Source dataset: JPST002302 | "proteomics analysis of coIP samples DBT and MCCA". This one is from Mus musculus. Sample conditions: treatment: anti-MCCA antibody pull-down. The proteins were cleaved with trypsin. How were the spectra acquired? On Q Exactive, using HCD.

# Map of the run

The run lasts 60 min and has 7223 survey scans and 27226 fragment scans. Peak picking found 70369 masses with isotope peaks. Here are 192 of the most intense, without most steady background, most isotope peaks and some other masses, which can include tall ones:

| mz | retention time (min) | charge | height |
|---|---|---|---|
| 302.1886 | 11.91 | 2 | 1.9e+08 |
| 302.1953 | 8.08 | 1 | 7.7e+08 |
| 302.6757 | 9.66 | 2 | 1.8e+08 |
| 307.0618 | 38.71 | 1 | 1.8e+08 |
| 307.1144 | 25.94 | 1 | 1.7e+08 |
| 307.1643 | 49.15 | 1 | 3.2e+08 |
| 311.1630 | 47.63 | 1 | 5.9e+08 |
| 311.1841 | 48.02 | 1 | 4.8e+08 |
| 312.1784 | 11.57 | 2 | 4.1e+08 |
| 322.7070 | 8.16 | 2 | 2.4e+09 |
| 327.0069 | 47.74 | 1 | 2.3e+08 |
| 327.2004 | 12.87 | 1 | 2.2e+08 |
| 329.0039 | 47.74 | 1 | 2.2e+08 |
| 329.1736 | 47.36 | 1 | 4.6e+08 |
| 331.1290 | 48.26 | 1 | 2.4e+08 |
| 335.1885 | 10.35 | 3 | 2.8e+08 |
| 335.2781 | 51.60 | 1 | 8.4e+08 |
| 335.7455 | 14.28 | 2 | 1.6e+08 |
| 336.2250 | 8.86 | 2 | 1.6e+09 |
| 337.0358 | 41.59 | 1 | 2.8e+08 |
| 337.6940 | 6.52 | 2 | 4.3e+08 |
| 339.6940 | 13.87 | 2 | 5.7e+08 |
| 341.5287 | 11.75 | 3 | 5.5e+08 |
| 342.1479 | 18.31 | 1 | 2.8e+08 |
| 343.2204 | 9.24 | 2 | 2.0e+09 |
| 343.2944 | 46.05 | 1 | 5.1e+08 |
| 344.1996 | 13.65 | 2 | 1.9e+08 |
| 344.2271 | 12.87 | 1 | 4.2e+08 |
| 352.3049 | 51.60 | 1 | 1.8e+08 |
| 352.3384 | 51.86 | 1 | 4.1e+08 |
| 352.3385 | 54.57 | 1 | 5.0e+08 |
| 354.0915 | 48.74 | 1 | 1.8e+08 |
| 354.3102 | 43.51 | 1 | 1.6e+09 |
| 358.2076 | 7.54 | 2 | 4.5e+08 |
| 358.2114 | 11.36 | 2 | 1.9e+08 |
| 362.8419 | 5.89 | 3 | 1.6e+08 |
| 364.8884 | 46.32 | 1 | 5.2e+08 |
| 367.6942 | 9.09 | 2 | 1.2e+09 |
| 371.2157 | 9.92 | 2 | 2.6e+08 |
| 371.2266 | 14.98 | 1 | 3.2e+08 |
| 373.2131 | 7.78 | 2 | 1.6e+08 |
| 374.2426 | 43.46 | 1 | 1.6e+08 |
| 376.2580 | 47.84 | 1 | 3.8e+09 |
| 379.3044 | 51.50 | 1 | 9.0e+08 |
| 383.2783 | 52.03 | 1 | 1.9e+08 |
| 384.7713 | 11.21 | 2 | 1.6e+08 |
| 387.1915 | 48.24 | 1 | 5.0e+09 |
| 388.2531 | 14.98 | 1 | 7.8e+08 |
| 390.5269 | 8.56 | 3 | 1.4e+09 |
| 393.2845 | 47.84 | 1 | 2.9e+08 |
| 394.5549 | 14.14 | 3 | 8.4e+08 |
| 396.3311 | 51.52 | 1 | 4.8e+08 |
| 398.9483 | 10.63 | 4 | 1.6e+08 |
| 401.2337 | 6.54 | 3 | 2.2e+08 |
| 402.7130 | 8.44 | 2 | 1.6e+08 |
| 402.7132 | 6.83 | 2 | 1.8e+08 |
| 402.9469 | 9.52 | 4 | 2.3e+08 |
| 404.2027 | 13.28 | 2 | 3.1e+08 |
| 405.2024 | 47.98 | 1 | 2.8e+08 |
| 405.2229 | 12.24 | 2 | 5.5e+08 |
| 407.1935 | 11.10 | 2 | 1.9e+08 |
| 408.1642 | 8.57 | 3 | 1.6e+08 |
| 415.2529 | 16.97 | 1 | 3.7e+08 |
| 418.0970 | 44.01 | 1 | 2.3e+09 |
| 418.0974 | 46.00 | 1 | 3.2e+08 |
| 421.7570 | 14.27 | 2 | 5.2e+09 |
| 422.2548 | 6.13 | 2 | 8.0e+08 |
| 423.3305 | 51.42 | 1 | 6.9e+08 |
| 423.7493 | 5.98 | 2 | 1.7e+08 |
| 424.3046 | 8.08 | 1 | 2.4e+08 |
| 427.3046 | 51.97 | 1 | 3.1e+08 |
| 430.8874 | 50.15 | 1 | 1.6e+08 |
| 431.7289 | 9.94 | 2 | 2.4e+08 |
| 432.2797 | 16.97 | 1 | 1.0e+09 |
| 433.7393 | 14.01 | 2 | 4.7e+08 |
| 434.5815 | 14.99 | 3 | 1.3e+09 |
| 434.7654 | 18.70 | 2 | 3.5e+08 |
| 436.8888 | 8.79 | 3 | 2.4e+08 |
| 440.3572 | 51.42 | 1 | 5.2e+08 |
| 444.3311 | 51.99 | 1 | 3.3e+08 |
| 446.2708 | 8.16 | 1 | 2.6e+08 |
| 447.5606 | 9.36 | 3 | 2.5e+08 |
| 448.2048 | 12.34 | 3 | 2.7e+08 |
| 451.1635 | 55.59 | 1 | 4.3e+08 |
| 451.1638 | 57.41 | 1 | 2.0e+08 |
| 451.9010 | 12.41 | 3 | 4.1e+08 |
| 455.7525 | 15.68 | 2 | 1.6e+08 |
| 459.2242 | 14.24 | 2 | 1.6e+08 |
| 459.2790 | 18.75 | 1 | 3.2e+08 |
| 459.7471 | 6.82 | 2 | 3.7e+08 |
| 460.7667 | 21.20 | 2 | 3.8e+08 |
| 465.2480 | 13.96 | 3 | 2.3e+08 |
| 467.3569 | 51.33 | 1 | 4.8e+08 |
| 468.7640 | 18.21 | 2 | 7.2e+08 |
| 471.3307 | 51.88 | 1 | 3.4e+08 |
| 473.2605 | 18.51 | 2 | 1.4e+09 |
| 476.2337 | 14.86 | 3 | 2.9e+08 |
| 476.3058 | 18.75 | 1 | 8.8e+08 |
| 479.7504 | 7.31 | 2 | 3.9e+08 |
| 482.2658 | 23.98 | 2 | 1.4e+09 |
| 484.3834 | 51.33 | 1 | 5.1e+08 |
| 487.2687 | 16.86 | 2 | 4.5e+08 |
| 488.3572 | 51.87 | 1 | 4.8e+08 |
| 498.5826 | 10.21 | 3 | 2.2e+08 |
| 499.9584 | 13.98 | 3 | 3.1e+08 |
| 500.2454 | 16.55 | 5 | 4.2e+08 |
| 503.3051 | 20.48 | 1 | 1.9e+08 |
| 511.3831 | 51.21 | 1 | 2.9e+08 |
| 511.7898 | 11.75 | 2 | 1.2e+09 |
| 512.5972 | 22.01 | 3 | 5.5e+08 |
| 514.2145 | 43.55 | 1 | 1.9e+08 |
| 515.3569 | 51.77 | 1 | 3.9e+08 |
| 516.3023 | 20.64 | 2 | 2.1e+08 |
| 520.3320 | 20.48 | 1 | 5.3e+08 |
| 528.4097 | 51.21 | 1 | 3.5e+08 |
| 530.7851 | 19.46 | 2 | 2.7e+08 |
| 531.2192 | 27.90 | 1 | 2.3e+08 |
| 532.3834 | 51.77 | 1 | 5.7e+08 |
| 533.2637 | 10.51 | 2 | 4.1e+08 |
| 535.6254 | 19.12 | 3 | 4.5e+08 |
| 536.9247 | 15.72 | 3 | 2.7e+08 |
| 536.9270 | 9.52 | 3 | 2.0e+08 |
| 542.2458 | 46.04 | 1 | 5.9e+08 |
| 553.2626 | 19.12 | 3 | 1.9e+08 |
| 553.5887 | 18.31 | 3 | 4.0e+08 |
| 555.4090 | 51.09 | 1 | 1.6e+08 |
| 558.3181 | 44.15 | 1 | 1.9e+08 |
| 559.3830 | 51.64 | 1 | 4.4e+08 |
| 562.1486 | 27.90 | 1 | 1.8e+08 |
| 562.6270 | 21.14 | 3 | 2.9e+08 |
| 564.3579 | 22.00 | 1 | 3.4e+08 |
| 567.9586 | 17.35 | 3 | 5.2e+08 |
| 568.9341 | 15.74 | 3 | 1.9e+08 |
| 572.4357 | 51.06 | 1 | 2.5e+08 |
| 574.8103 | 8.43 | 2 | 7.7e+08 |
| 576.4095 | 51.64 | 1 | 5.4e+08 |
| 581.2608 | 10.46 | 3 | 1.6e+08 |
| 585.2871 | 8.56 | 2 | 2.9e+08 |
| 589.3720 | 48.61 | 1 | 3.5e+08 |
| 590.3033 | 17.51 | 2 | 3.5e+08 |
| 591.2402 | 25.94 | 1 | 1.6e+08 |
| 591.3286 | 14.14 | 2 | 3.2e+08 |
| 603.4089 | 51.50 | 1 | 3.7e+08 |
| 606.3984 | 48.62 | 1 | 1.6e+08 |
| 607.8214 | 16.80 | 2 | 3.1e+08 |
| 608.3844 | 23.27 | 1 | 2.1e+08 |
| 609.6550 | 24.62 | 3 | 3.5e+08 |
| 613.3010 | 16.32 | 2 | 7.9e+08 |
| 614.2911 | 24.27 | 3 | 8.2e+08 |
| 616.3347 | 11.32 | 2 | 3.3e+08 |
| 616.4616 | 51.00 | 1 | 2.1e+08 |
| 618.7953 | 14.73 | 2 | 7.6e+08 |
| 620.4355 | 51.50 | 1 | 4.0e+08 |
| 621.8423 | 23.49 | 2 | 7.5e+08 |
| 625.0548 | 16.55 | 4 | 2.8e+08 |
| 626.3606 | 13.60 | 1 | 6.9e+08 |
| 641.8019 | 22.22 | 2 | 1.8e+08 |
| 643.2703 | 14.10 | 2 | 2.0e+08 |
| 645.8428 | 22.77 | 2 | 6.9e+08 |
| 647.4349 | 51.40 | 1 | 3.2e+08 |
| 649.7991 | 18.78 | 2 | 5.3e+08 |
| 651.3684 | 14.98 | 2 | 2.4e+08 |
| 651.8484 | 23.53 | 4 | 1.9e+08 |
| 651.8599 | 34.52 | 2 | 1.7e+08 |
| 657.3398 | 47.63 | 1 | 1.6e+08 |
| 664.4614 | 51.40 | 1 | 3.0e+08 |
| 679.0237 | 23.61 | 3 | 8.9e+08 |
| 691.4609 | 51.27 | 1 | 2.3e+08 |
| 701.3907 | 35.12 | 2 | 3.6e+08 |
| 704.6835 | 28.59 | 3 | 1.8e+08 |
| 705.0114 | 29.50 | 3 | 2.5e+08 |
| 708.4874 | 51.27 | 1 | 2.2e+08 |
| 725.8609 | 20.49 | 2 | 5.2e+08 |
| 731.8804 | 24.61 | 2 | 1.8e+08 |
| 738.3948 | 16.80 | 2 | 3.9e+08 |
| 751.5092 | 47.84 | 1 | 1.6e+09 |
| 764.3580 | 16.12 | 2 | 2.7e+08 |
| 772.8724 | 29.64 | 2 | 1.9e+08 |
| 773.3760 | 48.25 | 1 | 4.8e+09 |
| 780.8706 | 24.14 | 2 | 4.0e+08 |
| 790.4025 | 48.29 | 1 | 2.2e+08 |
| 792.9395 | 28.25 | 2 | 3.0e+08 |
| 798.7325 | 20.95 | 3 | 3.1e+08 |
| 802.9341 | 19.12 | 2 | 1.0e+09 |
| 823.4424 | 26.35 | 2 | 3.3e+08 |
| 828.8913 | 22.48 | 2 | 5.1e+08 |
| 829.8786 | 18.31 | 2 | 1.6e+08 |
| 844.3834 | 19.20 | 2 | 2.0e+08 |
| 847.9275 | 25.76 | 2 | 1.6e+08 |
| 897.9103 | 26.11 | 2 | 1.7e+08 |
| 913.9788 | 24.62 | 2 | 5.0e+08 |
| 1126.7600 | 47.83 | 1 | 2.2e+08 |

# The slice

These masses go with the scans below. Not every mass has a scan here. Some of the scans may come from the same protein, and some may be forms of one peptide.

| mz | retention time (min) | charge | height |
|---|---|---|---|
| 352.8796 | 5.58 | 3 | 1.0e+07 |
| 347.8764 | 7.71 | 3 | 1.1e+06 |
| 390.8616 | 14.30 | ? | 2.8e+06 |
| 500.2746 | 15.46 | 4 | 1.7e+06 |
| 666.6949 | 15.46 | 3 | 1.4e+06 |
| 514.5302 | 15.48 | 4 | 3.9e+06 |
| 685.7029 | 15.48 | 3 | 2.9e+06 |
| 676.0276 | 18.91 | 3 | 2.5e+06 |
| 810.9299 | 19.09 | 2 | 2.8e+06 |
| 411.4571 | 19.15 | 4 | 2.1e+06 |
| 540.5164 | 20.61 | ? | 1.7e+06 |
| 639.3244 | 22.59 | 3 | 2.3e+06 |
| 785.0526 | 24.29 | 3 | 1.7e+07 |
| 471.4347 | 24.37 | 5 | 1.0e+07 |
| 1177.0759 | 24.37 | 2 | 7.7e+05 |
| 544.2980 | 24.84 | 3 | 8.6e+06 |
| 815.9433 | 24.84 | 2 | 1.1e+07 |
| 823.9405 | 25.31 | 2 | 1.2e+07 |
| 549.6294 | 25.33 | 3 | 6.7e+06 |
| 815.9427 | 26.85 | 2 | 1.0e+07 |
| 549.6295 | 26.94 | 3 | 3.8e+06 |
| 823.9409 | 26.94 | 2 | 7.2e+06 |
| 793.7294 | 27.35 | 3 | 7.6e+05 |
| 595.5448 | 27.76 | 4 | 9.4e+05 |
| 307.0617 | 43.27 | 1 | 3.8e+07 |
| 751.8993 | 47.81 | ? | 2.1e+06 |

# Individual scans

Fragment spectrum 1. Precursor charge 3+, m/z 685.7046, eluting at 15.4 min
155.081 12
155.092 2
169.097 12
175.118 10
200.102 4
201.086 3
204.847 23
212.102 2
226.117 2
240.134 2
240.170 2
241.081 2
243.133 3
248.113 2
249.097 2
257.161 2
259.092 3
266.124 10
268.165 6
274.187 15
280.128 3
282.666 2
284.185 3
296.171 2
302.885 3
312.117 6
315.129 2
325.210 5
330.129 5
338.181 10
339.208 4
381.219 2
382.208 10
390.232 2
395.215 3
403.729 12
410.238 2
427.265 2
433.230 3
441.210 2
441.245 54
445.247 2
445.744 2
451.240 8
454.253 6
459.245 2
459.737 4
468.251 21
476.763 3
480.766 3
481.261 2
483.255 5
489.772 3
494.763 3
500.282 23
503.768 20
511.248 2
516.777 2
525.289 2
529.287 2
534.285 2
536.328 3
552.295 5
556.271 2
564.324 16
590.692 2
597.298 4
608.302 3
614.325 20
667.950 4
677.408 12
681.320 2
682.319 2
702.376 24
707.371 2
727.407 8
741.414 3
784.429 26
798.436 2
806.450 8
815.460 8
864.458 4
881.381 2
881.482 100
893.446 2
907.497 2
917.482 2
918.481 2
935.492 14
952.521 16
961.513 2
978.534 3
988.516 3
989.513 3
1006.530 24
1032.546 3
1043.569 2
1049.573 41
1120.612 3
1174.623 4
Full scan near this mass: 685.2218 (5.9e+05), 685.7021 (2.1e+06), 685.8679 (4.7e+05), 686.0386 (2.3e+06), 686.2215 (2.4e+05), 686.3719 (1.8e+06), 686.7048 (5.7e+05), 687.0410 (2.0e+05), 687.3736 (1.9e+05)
Best match: HQK(+57.02)IIEEAPAPGINPEVR (probable, 90%)
Assignments:
155.081,internal PG
169.097,internal AP
175.118,y1
201.086,internal EA
212.102,internal NP
226.117,internal APG
240.134,internal APA
241.081,internal EE-H2O
243.133,internal IE
248.113,b2-H2O
249.097,b2-NH3
257.161,y2-NH3
259.092,internal EE
266.124,b2
268.165,internal PGI
274.187,y2
282.666,b4^2+
312.117,internal EEA-H2O
330.129,internal EEA
339.208,b5^2+
382.208,internal PGIN
395.215,b6-NH3^2+
403.729,b6^2+
427.265,internal QK(+57.02)I
433.230,b3-H2O
441.245,y8^2+
451.240,b3
459.245,b7-H2O^2+
459.737,b7-NH3^2+
468.251,b7^2+
476.763,y9^2+
483.255,y4-NH3
494.763,b8-H2O^2+
500.282,y4
503.768,b8^2+
516.777,y10-NH3^2+
525.289,y10^2+
536.328,a4
552.295,b9^2+
564.324,b4
597.298,y5-NH3
608.302,internal PGINPE
614.325,y5
677.408,b5
727.407,y6
784.429,y7
806.450,b6
864.458,y8-NH3
881.482,y8
907.497,a7
917.482,b7-H2O
935.492,b7
952.521,y9
978.534,a8
988.516,b8-H2O
989.513,b8-H2O iso1
1006.530,b8
1032.546,y10-NH3
1049.573,y10
1120.612,y11
1174.623,b10

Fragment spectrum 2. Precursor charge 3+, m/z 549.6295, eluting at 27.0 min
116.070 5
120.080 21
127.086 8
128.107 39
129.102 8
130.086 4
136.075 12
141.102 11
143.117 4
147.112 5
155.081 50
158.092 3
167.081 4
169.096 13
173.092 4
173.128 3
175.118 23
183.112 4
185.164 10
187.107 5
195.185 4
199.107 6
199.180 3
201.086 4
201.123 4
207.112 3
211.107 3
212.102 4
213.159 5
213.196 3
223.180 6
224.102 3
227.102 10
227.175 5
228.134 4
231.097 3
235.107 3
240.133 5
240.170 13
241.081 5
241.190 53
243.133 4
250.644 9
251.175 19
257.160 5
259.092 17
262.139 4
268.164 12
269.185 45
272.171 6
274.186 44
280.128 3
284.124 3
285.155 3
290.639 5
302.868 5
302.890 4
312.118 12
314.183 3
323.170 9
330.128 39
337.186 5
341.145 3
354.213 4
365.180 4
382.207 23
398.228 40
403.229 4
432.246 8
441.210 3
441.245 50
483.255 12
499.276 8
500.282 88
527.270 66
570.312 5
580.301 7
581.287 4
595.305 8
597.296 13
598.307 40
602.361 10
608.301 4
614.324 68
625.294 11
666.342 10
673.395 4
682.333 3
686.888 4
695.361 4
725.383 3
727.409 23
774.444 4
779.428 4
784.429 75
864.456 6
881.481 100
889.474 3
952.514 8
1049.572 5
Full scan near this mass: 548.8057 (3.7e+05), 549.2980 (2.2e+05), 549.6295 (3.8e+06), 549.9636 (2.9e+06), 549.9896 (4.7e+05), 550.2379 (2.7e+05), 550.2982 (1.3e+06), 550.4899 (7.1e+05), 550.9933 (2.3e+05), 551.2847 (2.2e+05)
Compared with scan 1, the neutral mass is about 408.23 Da lighter. Shared peaks include scan 1's y4, y5, y6, y7, y8, y8^2+, y9 and y10. Shifted by that mass: scan 1's b5 to 269.185 (b2 here), b6 to 398.228 (b3 here), b7 to 527.270 (b4 here), b8 to 598.307 (b5 here).
Best match: (+42.01)-IIEEAPAPGINPEVR (probable, 90%)
Assignments:
127.086,internal PG-CO
128.107,a1
141.102,internal AP-CO
155.081,internal PG
158.092,y1-NH3
169.096,internal AP
173.092,internal EA-CO
175.118,y1
199.107,internal PE-CO
201.086,internal EA
212.102,internal NP
227.102,internal PE
228.134,internal IN
231.097,internal EE-CO
240.133,internal APA
241.081,internal EE-H2O
241.190,a2
243.133,internal IE
250.644,y4^2+
251.175,b2-H2O
257.160,y2-NH3
259.092,internal EE
268.164,internal PGI
269.185,b2
274.186,y2
285.155,internal GIN
312.118,internal EEA-H2O
323.170,internal PAPG
330.128,internal EEA
337.186,internal APAP
341.145,internal NPE
382.207,internal PGIN
398.228,b3
403.229,y3
441.245,y8^2+
483.255,y4-NH3
499.276,a4
500.282,y4
527.270,b4
570.312,a5
580.301,b5-H2O
597.296,y5-NH3
598.307,b5
608.301,internal PGINPE
614.324,y5
695.361,b6
727.409,y6
784.429,y7
864.456,y8-NH3
881.481,y8
952.514,y9
1049.572,y10

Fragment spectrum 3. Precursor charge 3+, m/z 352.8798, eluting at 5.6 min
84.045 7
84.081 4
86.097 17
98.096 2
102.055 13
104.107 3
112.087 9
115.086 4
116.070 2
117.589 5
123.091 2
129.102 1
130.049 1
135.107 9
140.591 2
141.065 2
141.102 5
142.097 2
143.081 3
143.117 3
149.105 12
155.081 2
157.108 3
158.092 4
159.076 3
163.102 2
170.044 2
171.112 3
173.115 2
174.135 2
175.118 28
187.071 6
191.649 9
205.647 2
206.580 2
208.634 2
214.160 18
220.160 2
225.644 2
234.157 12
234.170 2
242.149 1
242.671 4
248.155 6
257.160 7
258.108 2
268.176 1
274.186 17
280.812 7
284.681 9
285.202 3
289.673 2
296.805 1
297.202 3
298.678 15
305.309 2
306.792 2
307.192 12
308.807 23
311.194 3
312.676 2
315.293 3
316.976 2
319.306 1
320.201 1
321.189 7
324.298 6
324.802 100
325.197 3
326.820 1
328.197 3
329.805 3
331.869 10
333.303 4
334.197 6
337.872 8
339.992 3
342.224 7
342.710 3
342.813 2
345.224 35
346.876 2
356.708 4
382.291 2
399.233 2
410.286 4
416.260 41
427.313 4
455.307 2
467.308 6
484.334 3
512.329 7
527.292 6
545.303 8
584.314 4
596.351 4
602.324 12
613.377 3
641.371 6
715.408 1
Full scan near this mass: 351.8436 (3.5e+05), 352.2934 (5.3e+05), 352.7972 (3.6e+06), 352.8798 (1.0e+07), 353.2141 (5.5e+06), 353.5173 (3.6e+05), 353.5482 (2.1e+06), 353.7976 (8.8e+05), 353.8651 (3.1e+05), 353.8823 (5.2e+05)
Best match: RK(+57.02)LGEAAVR (likely, 75%)
Assignments:
84.045,Imm-E-H2O
86.097,Imm-L/I
102.055,Imm-E
112.087,Imm-R-NH3
157.108,y1-H2O
158.092,y1-NH3
163.102,b2-NH3^2+
173.115,y3^2+
175.118,y1
208.634,y4^2+
242.149,internal AAV
248.155,b4-NH3^2+
257.160,y2-NH3
258.108,internal GEA
274.186,y2
312.676,b5-NH3^2+
321.189,b5^2+
325.197,b2-NH3
328.197,y3-NH3
342.224,b2
345.224,y3
346.876,parent-H2O^3+
356.708,b6^2+
399.233,y4-NH3
416.260,y4
427.313,a3
455.307,b3
484.334,a4
512.329,b4
527.292,y5-H2O
545.303,y5
584.314,y6-H2O
602.324,y6
613.377,a5
641.371,b5
715.408,y7

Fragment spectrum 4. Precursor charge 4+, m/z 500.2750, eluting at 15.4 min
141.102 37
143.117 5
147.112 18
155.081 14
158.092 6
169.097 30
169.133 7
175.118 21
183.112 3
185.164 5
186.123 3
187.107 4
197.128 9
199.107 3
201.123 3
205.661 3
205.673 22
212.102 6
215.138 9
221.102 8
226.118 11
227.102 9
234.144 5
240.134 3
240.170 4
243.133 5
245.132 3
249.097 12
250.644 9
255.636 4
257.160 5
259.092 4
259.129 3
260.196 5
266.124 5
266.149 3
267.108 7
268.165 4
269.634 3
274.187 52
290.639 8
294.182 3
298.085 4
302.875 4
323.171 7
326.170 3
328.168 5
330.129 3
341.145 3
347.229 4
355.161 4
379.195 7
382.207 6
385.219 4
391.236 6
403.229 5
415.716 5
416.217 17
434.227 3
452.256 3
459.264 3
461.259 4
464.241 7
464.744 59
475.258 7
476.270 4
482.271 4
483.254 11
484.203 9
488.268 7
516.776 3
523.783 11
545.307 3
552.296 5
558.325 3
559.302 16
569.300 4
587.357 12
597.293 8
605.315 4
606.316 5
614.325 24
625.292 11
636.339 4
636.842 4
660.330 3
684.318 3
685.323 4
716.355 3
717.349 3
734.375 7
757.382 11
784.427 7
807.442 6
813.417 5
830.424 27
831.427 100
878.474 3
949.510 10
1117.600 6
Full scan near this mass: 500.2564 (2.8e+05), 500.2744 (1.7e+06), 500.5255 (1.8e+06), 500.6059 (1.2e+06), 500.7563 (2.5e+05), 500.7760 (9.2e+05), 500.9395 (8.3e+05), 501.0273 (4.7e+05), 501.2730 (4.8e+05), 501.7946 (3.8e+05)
Compared with scan 1, this peptide measures about 57.02 Da lighter. The peaks in common include scan 1's b2, y1, y2, y5 and y7. Moved by the same mass, divided by the ion's charge: that scan's b7 to 878.474, b8 to 949.510, b8^2+ to 475.258, b9^2+ to 523.783, b10 to 1117.600.
Best match: HQKIIEEAPAPGINPEVR (confident, 99%)
Assignments:
158.092,y1-NH3
175.118,y1
226.118,internal APG
240.134,internal APA
249.097,b2-NH3
250.644,y4^2+
257.160,y2-NH3
266.124,b2
266.149,internal PAP
268.165,internal PGI
274.187,y2
323.171,internal PAPG
326.170,internal PEV
330.129,internal EEA
341.145,internal NPE
382.207,internal PGIN
385.219,y3-H2O
403.229,y3
475.258,b8^2+
482.271,y4-H2O
483.254,y4-NH3
516.776,y10-NH3^2+
523.783,b9^2+
552.296,y11-NH3^2+
559.302,b10^2+
597.293,y5-NH3
614.325,y5
636.339,b12^2+
636.842,b12^2+ iso1
784.427,y7
878.474,b7
949.510,b8
1117.600,b10

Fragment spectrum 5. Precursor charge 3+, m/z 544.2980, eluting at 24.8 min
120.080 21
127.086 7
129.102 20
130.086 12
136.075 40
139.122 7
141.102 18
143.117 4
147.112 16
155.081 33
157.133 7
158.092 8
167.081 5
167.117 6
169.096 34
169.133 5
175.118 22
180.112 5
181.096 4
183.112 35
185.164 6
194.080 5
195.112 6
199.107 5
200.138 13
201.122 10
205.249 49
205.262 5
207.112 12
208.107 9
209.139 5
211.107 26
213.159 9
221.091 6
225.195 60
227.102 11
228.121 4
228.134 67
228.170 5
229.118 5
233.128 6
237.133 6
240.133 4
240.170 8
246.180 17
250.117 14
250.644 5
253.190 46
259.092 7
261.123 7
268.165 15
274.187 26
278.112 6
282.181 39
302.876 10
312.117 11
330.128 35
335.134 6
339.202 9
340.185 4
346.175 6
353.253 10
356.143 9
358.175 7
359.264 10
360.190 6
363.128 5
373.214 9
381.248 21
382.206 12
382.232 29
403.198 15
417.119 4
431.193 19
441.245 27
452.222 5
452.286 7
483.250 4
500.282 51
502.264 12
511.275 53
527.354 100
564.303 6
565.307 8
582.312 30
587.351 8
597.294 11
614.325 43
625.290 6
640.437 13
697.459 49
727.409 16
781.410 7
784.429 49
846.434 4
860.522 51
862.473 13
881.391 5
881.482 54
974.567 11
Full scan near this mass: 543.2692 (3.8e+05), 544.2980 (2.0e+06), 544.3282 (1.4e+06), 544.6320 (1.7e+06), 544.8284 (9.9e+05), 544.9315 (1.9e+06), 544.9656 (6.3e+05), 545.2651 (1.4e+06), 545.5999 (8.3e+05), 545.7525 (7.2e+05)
Against scan 2, the neutral mass is about 15.99 Da lighter. The peaks in common include scan 2's y2, y4, y4^2+, y5, y6, y7, y8 and y8^2+. Shifted by that mass: scan 2's b2 to 253.190, b3 to 382.232, b4 to 511.275, b5 to 582.312.
Best match: (+26.02)-IIEEAPAPGINPEVR (probable, 85%)
Assignments:
158.092,y1-NH3
175.118,y1
225.195,a2
240.133,internal APA
250.644,y4^2+
253.190,b2
268.165,internal PGI
274.187,y2
312.117,internal EEA-H2O
330.128,internal EEA
339.202,internal APGI
382.206,internal PGIN
382.232,b3
441.245,y8^2+
483.250,y4-NH3
500.282,y4
511.275,b4
564.303,b5-H2O
582.312,b5
597.294,y5-NH3
614.325,y5
727.409,y6
784.429,y7
881.482,y8

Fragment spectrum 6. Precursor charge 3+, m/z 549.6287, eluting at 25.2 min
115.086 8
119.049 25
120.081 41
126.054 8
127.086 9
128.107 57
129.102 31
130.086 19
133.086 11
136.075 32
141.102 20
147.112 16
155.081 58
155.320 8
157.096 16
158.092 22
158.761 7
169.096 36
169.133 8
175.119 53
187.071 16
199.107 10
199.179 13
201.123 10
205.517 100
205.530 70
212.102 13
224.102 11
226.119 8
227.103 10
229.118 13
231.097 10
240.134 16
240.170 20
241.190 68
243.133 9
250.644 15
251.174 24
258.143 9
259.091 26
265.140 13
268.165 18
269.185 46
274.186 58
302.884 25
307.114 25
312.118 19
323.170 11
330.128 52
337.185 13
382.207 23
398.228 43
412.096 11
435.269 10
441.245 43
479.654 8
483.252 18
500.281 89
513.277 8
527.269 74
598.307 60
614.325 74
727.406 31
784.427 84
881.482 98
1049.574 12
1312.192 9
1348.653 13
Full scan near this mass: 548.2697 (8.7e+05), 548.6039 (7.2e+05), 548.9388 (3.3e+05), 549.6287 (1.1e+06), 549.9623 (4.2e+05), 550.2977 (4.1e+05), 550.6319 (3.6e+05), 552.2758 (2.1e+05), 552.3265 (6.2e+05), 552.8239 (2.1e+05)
The same precursor as scan 2, but 2 min earlier. Recurring here: that scan's y4, y4^2+, y5, y6, y7, y8, y8^2+ and y10.
Best match: (+42.01)-IIEEAPAPGINPEVR (probable, 90%)
Assignments:
127.086,internal PG-CO
128.107,a1
141.102,internal AP-CO
155.081,internal PG
158.092,y1-NH3
169.096,internal AP
175.119,y1
199.107,internal PE-CO
201.123,internal EV-CO
212.102,internal NP
226.119,internal APG
227.103,internal PE
229.118,internal EV
231.097,internal EE-CO
240.134,internal APA
241.190,a2
243.133,internal IE
250.644,y4^2+
251.174,b2-H2O
259.091,internal EE
268.165,internal PGI
269.185,b2
274.186,y2
312.118,internal EEA-H2O
323.170,internal PAPG
330.128,internal EEA
337.185,internal APAP
382.207,internal PGIN
398.228,b3
441.245,y8^2+
483.252,y4-NH3
500.281,y4
527.269,b4
598.307,b5
614.325,y5
727.406,y6
784.427,y7
881.482,y8
1049.574,y10

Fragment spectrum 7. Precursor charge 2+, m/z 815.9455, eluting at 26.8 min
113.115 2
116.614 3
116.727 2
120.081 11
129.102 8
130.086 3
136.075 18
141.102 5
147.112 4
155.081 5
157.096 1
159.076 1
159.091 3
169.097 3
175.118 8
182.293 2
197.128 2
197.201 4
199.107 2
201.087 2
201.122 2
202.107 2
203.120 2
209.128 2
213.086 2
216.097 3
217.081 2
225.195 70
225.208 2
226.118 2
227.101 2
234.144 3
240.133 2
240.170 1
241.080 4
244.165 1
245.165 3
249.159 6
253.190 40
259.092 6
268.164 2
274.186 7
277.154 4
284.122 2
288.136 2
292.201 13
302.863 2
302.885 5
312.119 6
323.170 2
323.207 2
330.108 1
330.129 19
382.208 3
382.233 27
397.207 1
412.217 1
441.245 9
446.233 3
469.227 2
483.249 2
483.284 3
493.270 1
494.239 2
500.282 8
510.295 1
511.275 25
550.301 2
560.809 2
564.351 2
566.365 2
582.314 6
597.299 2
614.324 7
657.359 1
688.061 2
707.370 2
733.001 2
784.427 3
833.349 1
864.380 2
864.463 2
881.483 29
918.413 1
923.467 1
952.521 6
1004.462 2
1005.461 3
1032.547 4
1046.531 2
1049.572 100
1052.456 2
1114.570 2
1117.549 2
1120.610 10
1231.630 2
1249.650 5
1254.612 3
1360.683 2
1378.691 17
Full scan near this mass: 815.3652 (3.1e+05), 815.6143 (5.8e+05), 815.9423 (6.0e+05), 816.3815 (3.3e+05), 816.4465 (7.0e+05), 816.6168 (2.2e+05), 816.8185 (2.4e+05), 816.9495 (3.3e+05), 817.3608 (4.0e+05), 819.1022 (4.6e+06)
The same neutral mass as scan 5, at another charge, but 2 min later. Recurring here: scan 5's b5, y1, y2, y4, y5, y7, y8 and y8^2+.
Best match: (+26.02)-IIEEAPAPGINPEVR (likely, 80%)
Assignments:
141.102,internal AP-CO
155.081,internal PG
169.097,internal AP
175.118,y1
199.107,internal PE-CO
201.087,internal EA
225.195,a2
226.118,internal APG
227.101,internal PE
240.133,internal APA
241.080,internal EE-H2O
253.190,b2
259.092,internal EE
268.164,internal PGI
274.186,y2
312.119,internal EEA-H2O
323.170,internal PAPG
330.129,internal EEA
382.208,internal PGIN
382.233,b3
441.245,y8^2+
483.284,a4
493.270,b4-H2O
500.282,y4
511.275,b4
550.301,internal PAPGIN
560.809,y11^2+
582.314,b5
597.299,y5-NH3
614.324,y5
784.427,y7
864.463,y8-NH3
881.483,y8
952.521,y9
1032.547,y10-NH3
1049.572,y10
1114.570,b11-NH3
1120.610,y11
1231.630,y12-H2O
1249.650,y12
1360.683,y13-H2O
1378.691,y13

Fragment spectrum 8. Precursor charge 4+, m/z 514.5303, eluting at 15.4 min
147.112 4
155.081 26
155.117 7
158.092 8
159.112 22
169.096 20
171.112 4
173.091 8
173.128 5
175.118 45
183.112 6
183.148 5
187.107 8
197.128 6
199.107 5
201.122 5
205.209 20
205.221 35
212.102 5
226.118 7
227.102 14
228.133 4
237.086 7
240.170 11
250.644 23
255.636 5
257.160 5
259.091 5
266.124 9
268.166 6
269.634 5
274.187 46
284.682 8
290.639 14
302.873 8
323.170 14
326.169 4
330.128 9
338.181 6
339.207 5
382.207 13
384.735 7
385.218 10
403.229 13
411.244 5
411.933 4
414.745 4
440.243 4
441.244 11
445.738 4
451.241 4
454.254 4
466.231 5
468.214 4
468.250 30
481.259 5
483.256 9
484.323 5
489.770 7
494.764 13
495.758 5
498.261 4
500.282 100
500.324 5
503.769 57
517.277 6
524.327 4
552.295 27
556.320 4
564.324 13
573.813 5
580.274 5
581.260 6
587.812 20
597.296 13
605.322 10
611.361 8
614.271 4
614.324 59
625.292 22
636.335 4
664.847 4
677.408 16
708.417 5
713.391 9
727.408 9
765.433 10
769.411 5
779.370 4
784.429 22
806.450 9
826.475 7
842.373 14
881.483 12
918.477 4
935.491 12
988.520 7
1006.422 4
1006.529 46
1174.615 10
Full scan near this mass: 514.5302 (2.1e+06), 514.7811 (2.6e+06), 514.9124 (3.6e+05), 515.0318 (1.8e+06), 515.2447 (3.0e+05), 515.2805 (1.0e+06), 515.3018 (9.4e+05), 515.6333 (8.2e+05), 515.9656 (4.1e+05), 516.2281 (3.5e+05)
The same neutral mass as scan 1, at another charge and at about the same time. Shared peaks include that scan's y1, y2, y4, y5, y6, y7, y8 and y8^2+.
Best match: HQK(+57.02)IIEEAPAPGINPEVR (probable, 85%)
Assignments:
155.081,internal PG
158.092,y1-NH3
169.096,internal AP
171.112,internal GI
175.118,y1
199.107,internal PE-CO
212.102,internal NP
226.118,internal APG
227.102,internal PE
228.133,internal IN
250.644,y4^2+
257.160,y2-NH3
259.091,internal EE
266.124,b2
268.166,internal PGI
274.187,y2
323.170,internal PAPG
326.169,internal PEV
330.128,internal EEA
339.207,b5^2+
382.207,internal PGIN
385.218,y3-H2O
403.229,y3
441.244,y8^2+
451.241,b3
468.250,b7^2+
481.259,b13^3+
483.256,y4-NH3
494.764,b8-H2O^2+
500.282,y4
503.769,b8^2+
552.295,b9^2+
564.324,b4
587.812,b10^2+
597.296,y5-NH3
614.324,y5
636.335,b11^2+
664.847,b12^2+
677.408,b5
727.408,y6
769.411,b14-H2O^2+
784.429,y7
806.450,b6
881.483,y8
935.491,b7
988.520,b8-H2O
1006.529,b8
1174.615,b10

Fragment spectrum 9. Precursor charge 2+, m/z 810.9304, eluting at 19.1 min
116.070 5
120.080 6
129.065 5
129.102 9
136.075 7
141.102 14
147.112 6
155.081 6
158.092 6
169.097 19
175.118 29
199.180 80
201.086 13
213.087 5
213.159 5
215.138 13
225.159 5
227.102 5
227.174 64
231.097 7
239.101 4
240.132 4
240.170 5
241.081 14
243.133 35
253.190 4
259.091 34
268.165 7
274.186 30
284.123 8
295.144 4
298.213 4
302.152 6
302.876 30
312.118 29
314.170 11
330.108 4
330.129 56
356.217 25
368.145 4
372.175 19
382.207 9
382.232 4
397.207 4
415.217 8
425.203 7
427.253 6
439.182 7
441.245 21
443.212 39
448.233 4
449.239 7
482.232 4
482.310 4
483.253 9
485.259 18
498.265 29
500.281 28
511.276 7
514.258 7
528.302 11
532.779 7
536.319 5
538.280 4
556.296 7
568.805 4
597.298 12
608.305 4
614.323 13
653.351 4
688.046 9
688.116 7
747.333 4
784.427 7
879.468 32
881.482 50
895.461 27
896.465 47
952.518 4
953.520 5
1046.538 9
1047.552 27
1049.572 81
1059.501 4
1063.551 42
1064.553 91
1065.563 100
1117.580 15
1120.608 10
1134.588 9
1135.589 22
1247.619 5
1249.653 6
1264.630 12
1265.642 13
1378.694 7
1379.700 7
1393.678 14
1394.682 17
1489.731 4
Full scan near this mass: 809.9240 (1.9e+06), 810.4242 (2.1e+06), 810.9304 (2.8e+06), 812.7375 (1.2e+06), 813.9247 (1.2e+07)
Compared with scan 5, the neutral mass is about 10.03 Da lighter. The peaks in common include that scan's y1, y2, y4, y5, y7, y8 and y8^2+.
Best match: IIEEAP(+15.99)APGINPEVR (likely, 75%)
Assignments:
158.092,y1-NH3
175.118,y1
199.180,a2
227.174,b2
268.165,internal PGI
274.186,y2
312.118,internal EEA-H2O
330.129,internal EEA
356.217,b3
372.175,internal IEE
382.207,internal PGIN
441.245,y8^2+
443.212,internal IEEA
483.253,y4-NH3
485.259,b4
500.281,y4
528.302,a5
538.280,b5-H2O
556.296,b5
568.805,y11^2+
597.298,y5-NH3
608.305,internal PGINPE
614.323,y5
784.427,y7
881.482,y8
952.518,y9
1047.552,y10-H2O
1065.563,y10
1265.642,y12
1394.682,y13

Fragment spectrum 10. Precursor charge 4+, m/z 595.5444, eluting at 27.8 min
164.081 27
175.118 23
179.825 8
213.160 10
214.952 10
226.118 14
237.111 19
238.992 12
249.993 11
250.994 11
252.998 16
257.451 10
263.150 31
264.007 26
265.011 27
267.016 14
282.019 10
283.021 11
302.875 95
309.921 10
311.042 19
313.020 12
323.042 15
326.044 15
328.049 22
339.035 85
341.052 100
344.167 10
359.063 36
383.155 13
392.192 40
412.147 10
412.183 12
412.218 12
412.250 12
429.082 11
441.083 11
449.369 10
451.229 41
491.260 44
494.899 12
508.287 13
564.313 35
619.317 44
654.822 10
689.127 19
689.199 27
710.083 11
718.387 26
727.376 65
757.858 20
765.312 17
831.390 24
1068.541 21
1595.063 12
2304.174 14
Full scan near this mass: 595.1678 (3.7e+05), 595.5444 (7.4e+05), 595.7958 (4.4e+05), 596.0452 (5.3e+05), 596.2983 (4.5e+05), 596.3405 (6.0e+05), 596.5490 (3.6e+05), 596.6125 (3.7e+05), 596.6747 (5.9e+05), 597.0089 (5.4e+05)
Best match: (+26.02)-HVEVQVFGDHHGNAVYLFER (probable, 90%)
Assignments:
164.081,b1
175.118,y1
226.118,y3^2+
263.150,b2
392.192,b3
451.229,y3
491.260,b4
494.899,b13^3+
564.313,y4
619.317,b5
718.387,b6
727.376,y5
757.858,y13^2+
831.390,y14^2+
1068.541,y9

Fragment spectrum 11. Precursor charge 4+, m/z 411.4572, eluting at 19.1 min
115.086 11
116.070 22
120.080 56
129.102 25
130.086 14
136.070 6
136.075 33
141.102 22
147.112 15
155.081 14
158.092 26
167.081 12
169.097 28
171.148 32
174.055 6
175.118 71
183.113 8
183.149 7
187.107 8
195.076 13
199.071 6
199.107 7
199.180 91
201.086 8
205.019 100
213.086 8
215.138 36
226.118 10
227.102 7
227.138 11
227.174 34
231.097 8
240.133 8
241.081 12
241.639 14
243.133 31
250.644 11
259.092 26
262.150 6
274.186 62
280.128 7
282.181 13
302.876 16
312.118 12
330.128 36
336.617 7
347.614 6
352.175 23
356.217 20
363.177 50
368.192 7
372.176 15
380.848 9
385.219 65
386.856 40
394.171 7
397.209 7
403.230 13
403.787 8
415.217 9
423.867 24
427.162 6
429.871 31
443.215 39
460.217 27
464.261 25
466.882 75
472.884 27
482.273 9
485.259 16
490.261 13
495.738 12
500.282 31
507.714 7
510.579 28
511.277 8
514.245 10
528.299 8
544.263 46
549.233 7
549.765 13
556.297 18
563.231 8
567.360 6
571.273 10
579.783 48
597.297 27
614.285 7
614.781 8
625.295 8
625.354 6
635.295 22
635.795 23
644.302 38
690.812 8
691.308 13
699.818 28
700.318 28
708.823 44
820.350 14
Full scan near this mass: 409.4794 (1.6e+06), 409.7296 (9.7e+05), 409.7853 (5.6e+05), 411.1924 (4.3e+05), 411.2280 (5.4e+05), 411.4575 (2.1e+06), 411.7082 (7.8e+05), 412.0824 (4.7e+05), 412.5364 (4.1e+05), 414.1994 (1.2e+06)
Best match: none found

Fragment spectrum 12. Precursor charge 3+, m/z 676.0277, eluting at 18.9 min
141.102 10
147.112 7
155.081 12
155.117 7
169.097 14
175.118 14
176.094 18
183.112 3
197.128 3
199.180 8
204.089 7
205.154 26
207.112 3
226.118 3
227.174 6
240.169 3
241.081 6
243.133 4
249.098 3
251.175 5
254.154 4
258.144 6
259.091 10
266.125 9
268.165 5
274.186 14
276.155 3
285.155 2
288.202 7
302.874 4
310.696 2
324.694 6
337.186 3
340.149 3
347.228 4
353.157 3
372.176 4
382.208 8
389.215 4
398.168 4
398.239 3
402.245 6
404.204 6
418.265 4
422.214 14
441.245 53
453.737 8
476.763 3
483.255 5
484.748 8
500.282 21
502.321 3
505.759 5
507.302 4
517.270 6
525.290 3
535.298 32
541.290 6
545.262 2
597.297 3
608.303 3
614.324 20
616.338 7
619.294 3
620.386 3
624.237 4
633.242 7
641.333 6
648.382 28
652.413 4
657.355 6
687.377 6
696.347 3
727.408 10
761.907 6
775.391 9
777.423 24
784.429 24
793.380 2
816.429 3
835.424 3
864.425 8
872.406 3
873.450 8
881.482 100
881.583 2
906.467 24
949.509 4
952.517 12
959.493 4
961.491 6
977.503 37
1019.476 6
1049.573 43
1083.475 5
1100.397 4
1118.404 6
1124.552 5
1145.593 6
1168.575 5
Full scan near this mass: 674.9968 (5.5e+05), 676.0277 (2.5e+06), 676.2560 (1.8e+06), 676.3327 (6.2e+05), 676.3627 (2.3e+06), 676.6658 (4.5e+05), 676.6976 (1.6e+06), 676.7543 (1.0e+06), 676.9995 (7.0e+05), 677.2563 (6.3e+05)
Compared with scan 4, this peptide measures about 27.99 Da heavier. Shared peaks include that scan's b2, y1, y2, y5 and y7. Shifted by that mass: scan 4's b7 to 906.467, b8 to 977.503, b10 to 1145.593.
Best match: HQK(+27.99)IIEEAPAPGINPEVR (probable, 90%)
Assignments:
141.102,internal AP-CO
155.081,internal PG
169.097,internal AP
175.118,y1
199.180,internal II-CO
226.118,internal APG
227.174,internal II
241.081,internal EE-H2O
243.133,internal IE
249.098,b2-NH3
259.091,internal EE
266.125,b2
268.165,internal PGI
274.186,y2
285.155,internal QK(+27.99)
324.694,b5^2+
337.186,internal APAP
372.176,internal IEE
382.208,internal PGIN
389.215,b6^2+
398.239,internal QK(+27.99)I
404.204,b3-H2O
422.214,b3
441.245,y8^2+
453.737,b7^2+
476.763,y9^2+
483.255,y4-NH3
500.282,y4
507.302,a4
525.290,y10^2+
535.298,b4
597.297,y5-NH3
608.303,internal PGINPE
614.324,y5
620.386,a5
641.333,b12-H2O^2+
648.382,b5
727.408,y6
777.423,b6
784.429,y7
881.482,y8
906.467,b7
949.509,a8
952.517,y9
959.493,b8-H2O
977.503,b8
1049.573,y10
1145.593,b10

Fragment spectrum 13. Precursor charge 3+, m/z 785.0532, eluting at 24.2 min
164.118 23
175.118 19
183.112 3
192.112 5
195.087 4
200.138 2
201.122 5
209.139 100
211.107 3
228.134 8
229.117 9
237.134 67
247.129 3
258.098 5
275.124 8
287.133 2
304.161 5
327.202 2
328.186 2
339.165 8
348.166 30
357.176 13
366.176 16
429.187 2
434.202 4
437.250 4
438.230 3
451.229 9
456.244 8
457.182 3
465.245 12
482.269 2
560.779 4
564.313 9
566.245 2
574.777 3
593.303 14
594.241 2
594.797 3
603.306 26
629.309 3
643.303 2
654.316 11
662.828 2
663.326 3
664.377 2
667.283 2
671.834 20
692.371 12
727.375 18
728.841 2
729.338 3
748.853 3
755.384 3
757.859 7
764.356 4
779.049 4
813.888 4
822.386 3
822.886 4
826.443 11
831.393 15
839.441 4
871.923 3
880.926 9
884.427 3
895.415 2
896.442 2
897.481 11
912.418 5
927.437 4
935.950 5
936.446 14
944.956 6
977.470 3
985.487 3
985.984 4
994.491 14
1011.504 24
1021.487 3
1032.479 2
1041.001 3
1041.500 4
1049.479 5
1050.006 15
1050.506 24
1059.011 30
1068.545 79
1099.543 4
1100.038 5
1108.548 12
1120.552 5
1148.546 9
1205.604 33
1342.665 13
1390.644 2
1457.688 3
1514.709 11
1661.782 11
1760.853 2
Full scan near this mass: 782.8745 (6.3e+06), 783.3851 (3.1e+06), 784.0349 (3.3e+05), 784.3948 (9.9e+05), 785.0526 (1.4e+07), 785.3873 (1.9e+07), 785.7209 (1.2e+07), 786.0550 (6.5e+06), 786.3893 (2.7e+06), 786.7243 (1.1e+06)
Relative to scan 10, the neutral mass is about 26.01 Da lighter. The peaks in common include scan 10's y1, y3, y4, y5, y9, y13^2+ and y14^2+. Moved by the same mass: scan 10's b2 to 237.134, b3 to 366.176, b4 to 465.245, b5 to 593.303, b6 to 692.371.
Best match: HVEVQVFGDHHGNAVYLFER (confident, 99%)
Assignments:
175.118,y1
195.087,internal HG
200.138,internal VQ-CO
201.122,internal VE-CO
209.139,a2
211.107,internal VE-H2O
228.134,internal VQ
229.117,internal VE
237.134,b2
247.129,internal HH-CO
275.124,internal HH
287.133,y2-NH3
304.161,y2
327.202,internal VQV
328.186,internal VEV
339.165,internal EVQ-H2O
348.166,b3-H2O
357.176,internal EVQ
366.176,b3
434.202,y3-NH3
437.250,a4
451.229,y3
456.244,internal VEVQ
457.182,internal FGDH
465.245,b4
564.313,y4
574.777,b10^2+
593.303,b5
594.797,y10-NH3^2+
603.306,y10^2+
643.303,b11^2+
662.828,y11-H2O^2+
663.326,y11-NH3^2+
664.377,a6
671.834,y11^2+
692.371,b6
727.375,y5
728.841,b13^2+
729.338,b13^2+ iso1
748.853,y13-H2O^2+
757.859,y13^2+
764.356,b14^2+
779.049,parent-H2O^3+
813.888,b15^2+
822.386,y14-H2O^2+
822.886,y14-NH3^2+
826.443,y6
831.393,y14^2+
839.441,b7
871.923,y15-H2O^2+
880.926,y15^2+
895.415,b16^2+
897.481,y7
935.950,y16-H2O^2+
936.446,y16-NH3^2+
944.956,y16^2+
985.487,y17-H2O^2+
985.984,y17-NH3^2+
994.491,y17^2+
1050.006,y18-H2O^2+
1050.506,y18-NH3^2+
1059.011,y18^2+
1068.545,y9
1099.543,y19-H2O^2+
1100.038,y19-NH3^2+
1108.548,y19^2+
1120.552,a10
1148.546,b10
1205.604,y10
1342.665,y11
1457.688,y12
1514.709,y13
1661.782,y14
1760.853,y15

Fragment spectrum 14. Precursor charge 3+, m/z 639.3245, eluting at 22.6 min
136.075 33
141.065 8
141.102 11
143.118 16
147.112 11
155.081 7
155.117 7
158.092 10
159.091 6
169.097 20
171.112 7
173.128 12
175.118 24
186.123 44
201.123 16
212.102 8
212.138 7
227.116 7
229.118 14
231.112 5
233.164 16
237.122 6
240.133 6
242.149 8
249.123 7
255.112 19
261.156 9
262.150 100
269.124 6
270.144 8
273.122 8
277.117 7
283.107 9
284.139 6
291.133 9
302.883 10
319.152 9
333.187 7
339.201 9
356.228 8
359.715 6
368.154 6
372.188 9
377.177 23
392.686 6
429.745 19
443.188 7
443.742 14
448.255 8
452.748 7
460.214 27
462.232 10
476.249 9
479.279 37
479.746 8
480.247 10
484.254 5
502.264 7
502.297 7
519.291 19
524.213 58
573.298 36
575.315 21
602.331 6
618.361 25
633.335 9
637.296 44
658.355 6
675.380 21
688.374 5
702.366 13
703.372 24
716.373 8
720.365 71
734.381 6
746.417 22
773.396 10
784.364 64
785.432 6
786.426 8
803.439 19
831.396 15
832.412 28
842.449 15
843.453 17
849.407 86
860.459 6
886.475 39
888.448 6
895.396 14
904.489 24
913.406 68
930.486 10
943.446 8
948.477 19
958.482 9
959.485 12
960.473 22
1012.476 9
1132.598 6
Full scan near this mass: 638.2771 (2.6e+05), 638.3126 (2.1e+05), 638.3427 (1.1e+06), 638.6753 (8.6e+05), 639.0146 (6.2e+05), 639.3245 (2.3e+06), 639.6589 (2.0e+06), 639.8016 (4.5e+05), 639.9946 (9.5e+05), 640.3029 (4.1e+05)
Best match: AVK(+57.02)YVGAGTVEFIM(+15.99)DSR (probable, 90%)
Assignments:
136.075,Imm-Y
143.118,a2
158.092,y1-NH3
171.112,b2
173.128,internal TV-CO
175.118,y1
201.123,internal TV
229.118,internal VE
249.123,internal EF-CO
262.150,y2
277.117,internal EF
319.152,y5^2+
339.201,b3-NH3
356.228,b3
377.177,y3
392.686,y6^2+
443.742,b9-H2O^2+
448.255,internal VK(+57.02)Y
452.748,b9^2+
460.214,y4-CH4SO
502.264,b4-NH3
519.291,b4
524.213,y4
573.298,y5-CH4SO
618.361,b5
637.296,y5
658.355,b6-NH3
675.380,b6
720.365,y6-CH4SO
746.417,b7
784.364,y6
785.432,b8-H2O
803.439,b8
849.407,y7-CH4SO
886.475,b9-H2O
895.396,y7-H2O
904.489,b9
913.406,y7
948.477,y8-CH4SO
958.482,parent^2+
1012.476,y8
1132.598,b11

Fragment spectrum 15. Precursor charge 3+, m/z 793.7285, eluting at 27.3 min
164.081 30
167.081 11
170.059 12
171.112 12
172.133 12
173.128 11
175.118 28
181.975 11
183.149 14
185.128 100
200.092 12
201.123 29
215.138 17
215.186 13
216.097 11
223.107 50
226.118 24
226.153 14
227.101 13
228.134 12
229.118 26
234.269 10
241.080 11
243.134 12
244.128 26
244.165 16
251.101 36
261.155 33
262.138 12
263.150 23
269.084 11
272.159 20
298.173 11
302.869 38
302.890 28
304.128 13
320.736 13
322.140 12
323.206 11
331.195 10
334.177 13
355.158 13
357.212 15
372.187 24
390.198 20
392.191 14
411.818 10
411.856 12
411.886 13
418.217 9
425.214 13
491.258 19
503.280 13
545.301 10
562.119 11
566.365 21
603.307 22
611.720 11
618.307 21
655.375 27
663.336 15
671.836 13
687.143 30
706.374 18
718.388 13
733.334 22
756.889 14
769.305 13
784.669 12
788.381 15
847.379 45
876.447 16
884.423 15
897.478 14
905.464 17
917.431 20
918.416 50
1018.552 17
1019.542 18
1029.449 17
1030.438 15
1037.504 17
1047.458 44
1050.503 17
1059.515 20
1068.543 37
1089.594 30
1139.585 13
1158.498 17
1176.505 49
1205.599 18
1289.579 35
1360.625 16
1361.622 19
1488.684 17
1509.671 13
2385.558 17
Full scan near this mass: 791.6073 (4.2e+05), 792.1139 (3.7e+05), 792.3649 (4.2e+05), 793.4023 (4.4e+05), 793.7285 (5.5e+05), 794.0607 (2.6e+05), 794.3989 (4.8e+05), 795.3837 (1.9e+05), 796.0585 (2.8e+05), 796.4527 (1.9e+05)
The same neutral mass as scan 10, at another charge and at about the same time. Recurring here: that scan's b1, b2, b3, b4, b6, y1, y3^2+ and y9.
Best match: (+26.02)-HVEVQVFGDHHGNAVYLFER (probable, 85%)
Assignments:
164.081,b1
175.118,y1
226.118,y3^2+
263.150,b2
392.191,b3
491.258,b4
603.307,y10^2+
671.836,y11^2+
718.388,b6
733.334,b13-NH3^2+
897.478,y7
1037.504,b9
1050.503,y18-NH3^2+
1068.543,y9
1205.599,y10

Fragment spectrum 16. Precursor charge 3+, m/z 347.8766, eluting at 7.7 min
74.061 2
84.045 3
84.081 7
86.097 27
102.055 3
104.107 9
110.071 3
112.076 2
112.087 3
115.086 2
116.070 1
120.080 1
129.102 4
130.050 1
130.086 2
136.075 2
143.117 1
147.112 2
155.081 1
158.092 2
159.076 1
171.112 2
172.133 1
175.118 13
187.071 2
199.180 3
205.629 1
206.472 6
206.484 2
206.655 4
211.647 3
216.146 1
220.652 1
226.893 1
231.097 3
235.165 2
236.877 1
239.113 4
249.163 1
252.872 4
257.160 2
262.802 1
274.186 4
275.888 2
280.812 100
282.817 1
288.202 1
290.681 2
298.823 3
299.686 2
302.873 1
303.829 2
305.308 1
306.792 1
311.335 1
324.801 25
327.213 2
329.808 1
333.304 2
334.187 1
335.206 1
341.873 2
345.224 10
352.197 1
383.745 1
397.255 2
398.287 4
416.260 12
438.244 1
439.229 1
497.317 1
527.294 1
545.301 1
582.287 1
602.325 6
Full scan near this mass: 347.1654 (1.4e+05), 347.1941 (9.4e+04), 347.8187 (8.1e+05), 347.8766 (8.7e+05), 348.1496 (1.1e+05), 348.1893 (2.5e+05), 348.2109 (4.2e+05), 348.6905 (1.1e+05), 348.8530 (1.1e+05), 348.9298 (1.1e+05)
Best match: (+42.01)-RKLGEAAVR (likely, 75%) or RK(+42.01)LGEAAVR (unlikely, 5%)
Assignments for the first candidate:
84.045,Imm-E-H2O
84.081,Imm-K-NH3
86.097,Imm-L/I
102.055,Imm-E
112.087,Imm-R-NH3
158.092,y1-NH3
175.118,y1
211.647,b3-H2O^2+
220.652,b3^2+
249.163,b4^2+
257.160,y2-NH3
274.186,y2
327.213,b2
341.873,parent-H2O^3+
345.224,y3
416.260,y4
497.317,b4
527.294,y5-H2O
545.301,y5
602.325,y6

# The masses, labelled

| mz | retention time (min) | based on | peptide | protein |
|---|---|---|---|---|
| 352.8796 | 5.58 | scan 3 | RK(+57.02)LGEAAVR (uncertain) | Mccc1, if the peptide is right |
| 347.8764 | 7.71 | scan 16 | (+42.01)-RKLGEAAVR (site uncertain) | Mccc1 |
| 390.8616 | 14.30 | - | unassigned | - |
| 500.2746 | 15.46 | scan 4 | HQKIIEEAPAPGINPEVR | Mccc1 |
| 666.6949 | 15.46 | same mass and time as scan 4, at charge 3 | HQKIIEEAPAPGINPEVR | Mccc1 |
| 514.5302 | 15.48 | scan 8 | HQK(+57.02)IIEEAPAPGINPEVR | Mccc1 |
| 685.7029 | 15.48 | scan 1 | HQK(+57.02)IIEEAPAPGINPEVR | Mccc1 |
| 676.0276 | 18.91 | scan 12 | HQK(+27.99)IIEEAPAPGINPEVR | Mccc1 |
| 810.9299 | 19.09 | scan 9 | IIEEAP(+15.99)APGINPEVR (uncertain) | Mccc1, if the peptide is right |
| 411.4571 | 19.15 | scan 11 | unassigned | - |
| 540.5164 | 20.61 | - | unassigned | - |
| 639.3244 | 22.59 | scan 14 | AVK(+57.02)YVGAGTVEFIM(+15.99)DSR | Mccc1 |
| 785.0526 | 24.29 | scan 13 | HVEVQVFGDHHGNAVYLFER | Mccc1 |
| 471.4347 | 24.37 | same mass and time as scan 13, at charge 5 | HVEVQVFGDHHGNAVYLFER | Mccc1 |
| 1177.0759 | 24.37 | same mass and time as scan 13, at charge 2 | HVEVQVFGDHHGNAVYLFER | Mccc1 |
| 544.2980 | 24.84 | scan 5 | (+26.02)-IIEEAPAPGINPEVR | Mccc1 |
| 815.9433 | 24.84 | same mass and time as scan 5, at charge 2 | (+26.02)-IIEEAPAPGINPEVR | Mccc1 |
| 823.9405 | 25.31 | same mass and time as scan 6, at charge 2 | (+42.01)-IIEEAPAPGINPEVR | Mccc1 |
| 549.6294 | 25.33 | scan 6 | (+42.01)-IIEEAPAPGINPEVR | Mccc1 |
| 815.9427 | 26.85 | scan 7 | (+26.02)-IIEEAPAPGINPEVR (uncertain) | Mccc1, if the peptide is right |
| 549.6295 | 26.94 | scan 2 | (+42.01)-IIEEAPAPGINPEVR | Mccc1 |
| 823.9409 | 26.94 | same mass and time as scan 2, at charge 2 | (+42.01)-IIEEAPAPGINPEVR | Mccc1 |
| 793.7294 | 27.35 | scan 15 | (+26.02)-HVEVQVFGDHHGNAVYLFER | Mccc1 |
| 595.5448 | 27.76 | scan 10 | (+26.02)-HVEVQVFGDHHGNAVYLFER | Mccc1 |
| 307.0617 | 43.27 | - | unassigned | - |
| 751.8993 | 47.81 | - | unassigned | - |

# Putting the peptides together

- Scans 1, 2, 4, 5, 6, 8, 10, 12, 13, 14, 15 and 16: 5 peptides of Methylcrotonoyl-CoA carboxylase subunit alpha, mitochondrial (Mccc1, Q99MR8). These scans cover residues 251-270, 278-304 and 308-324 of its 717 residues. Scans 3, 7 and 9 may belong here too.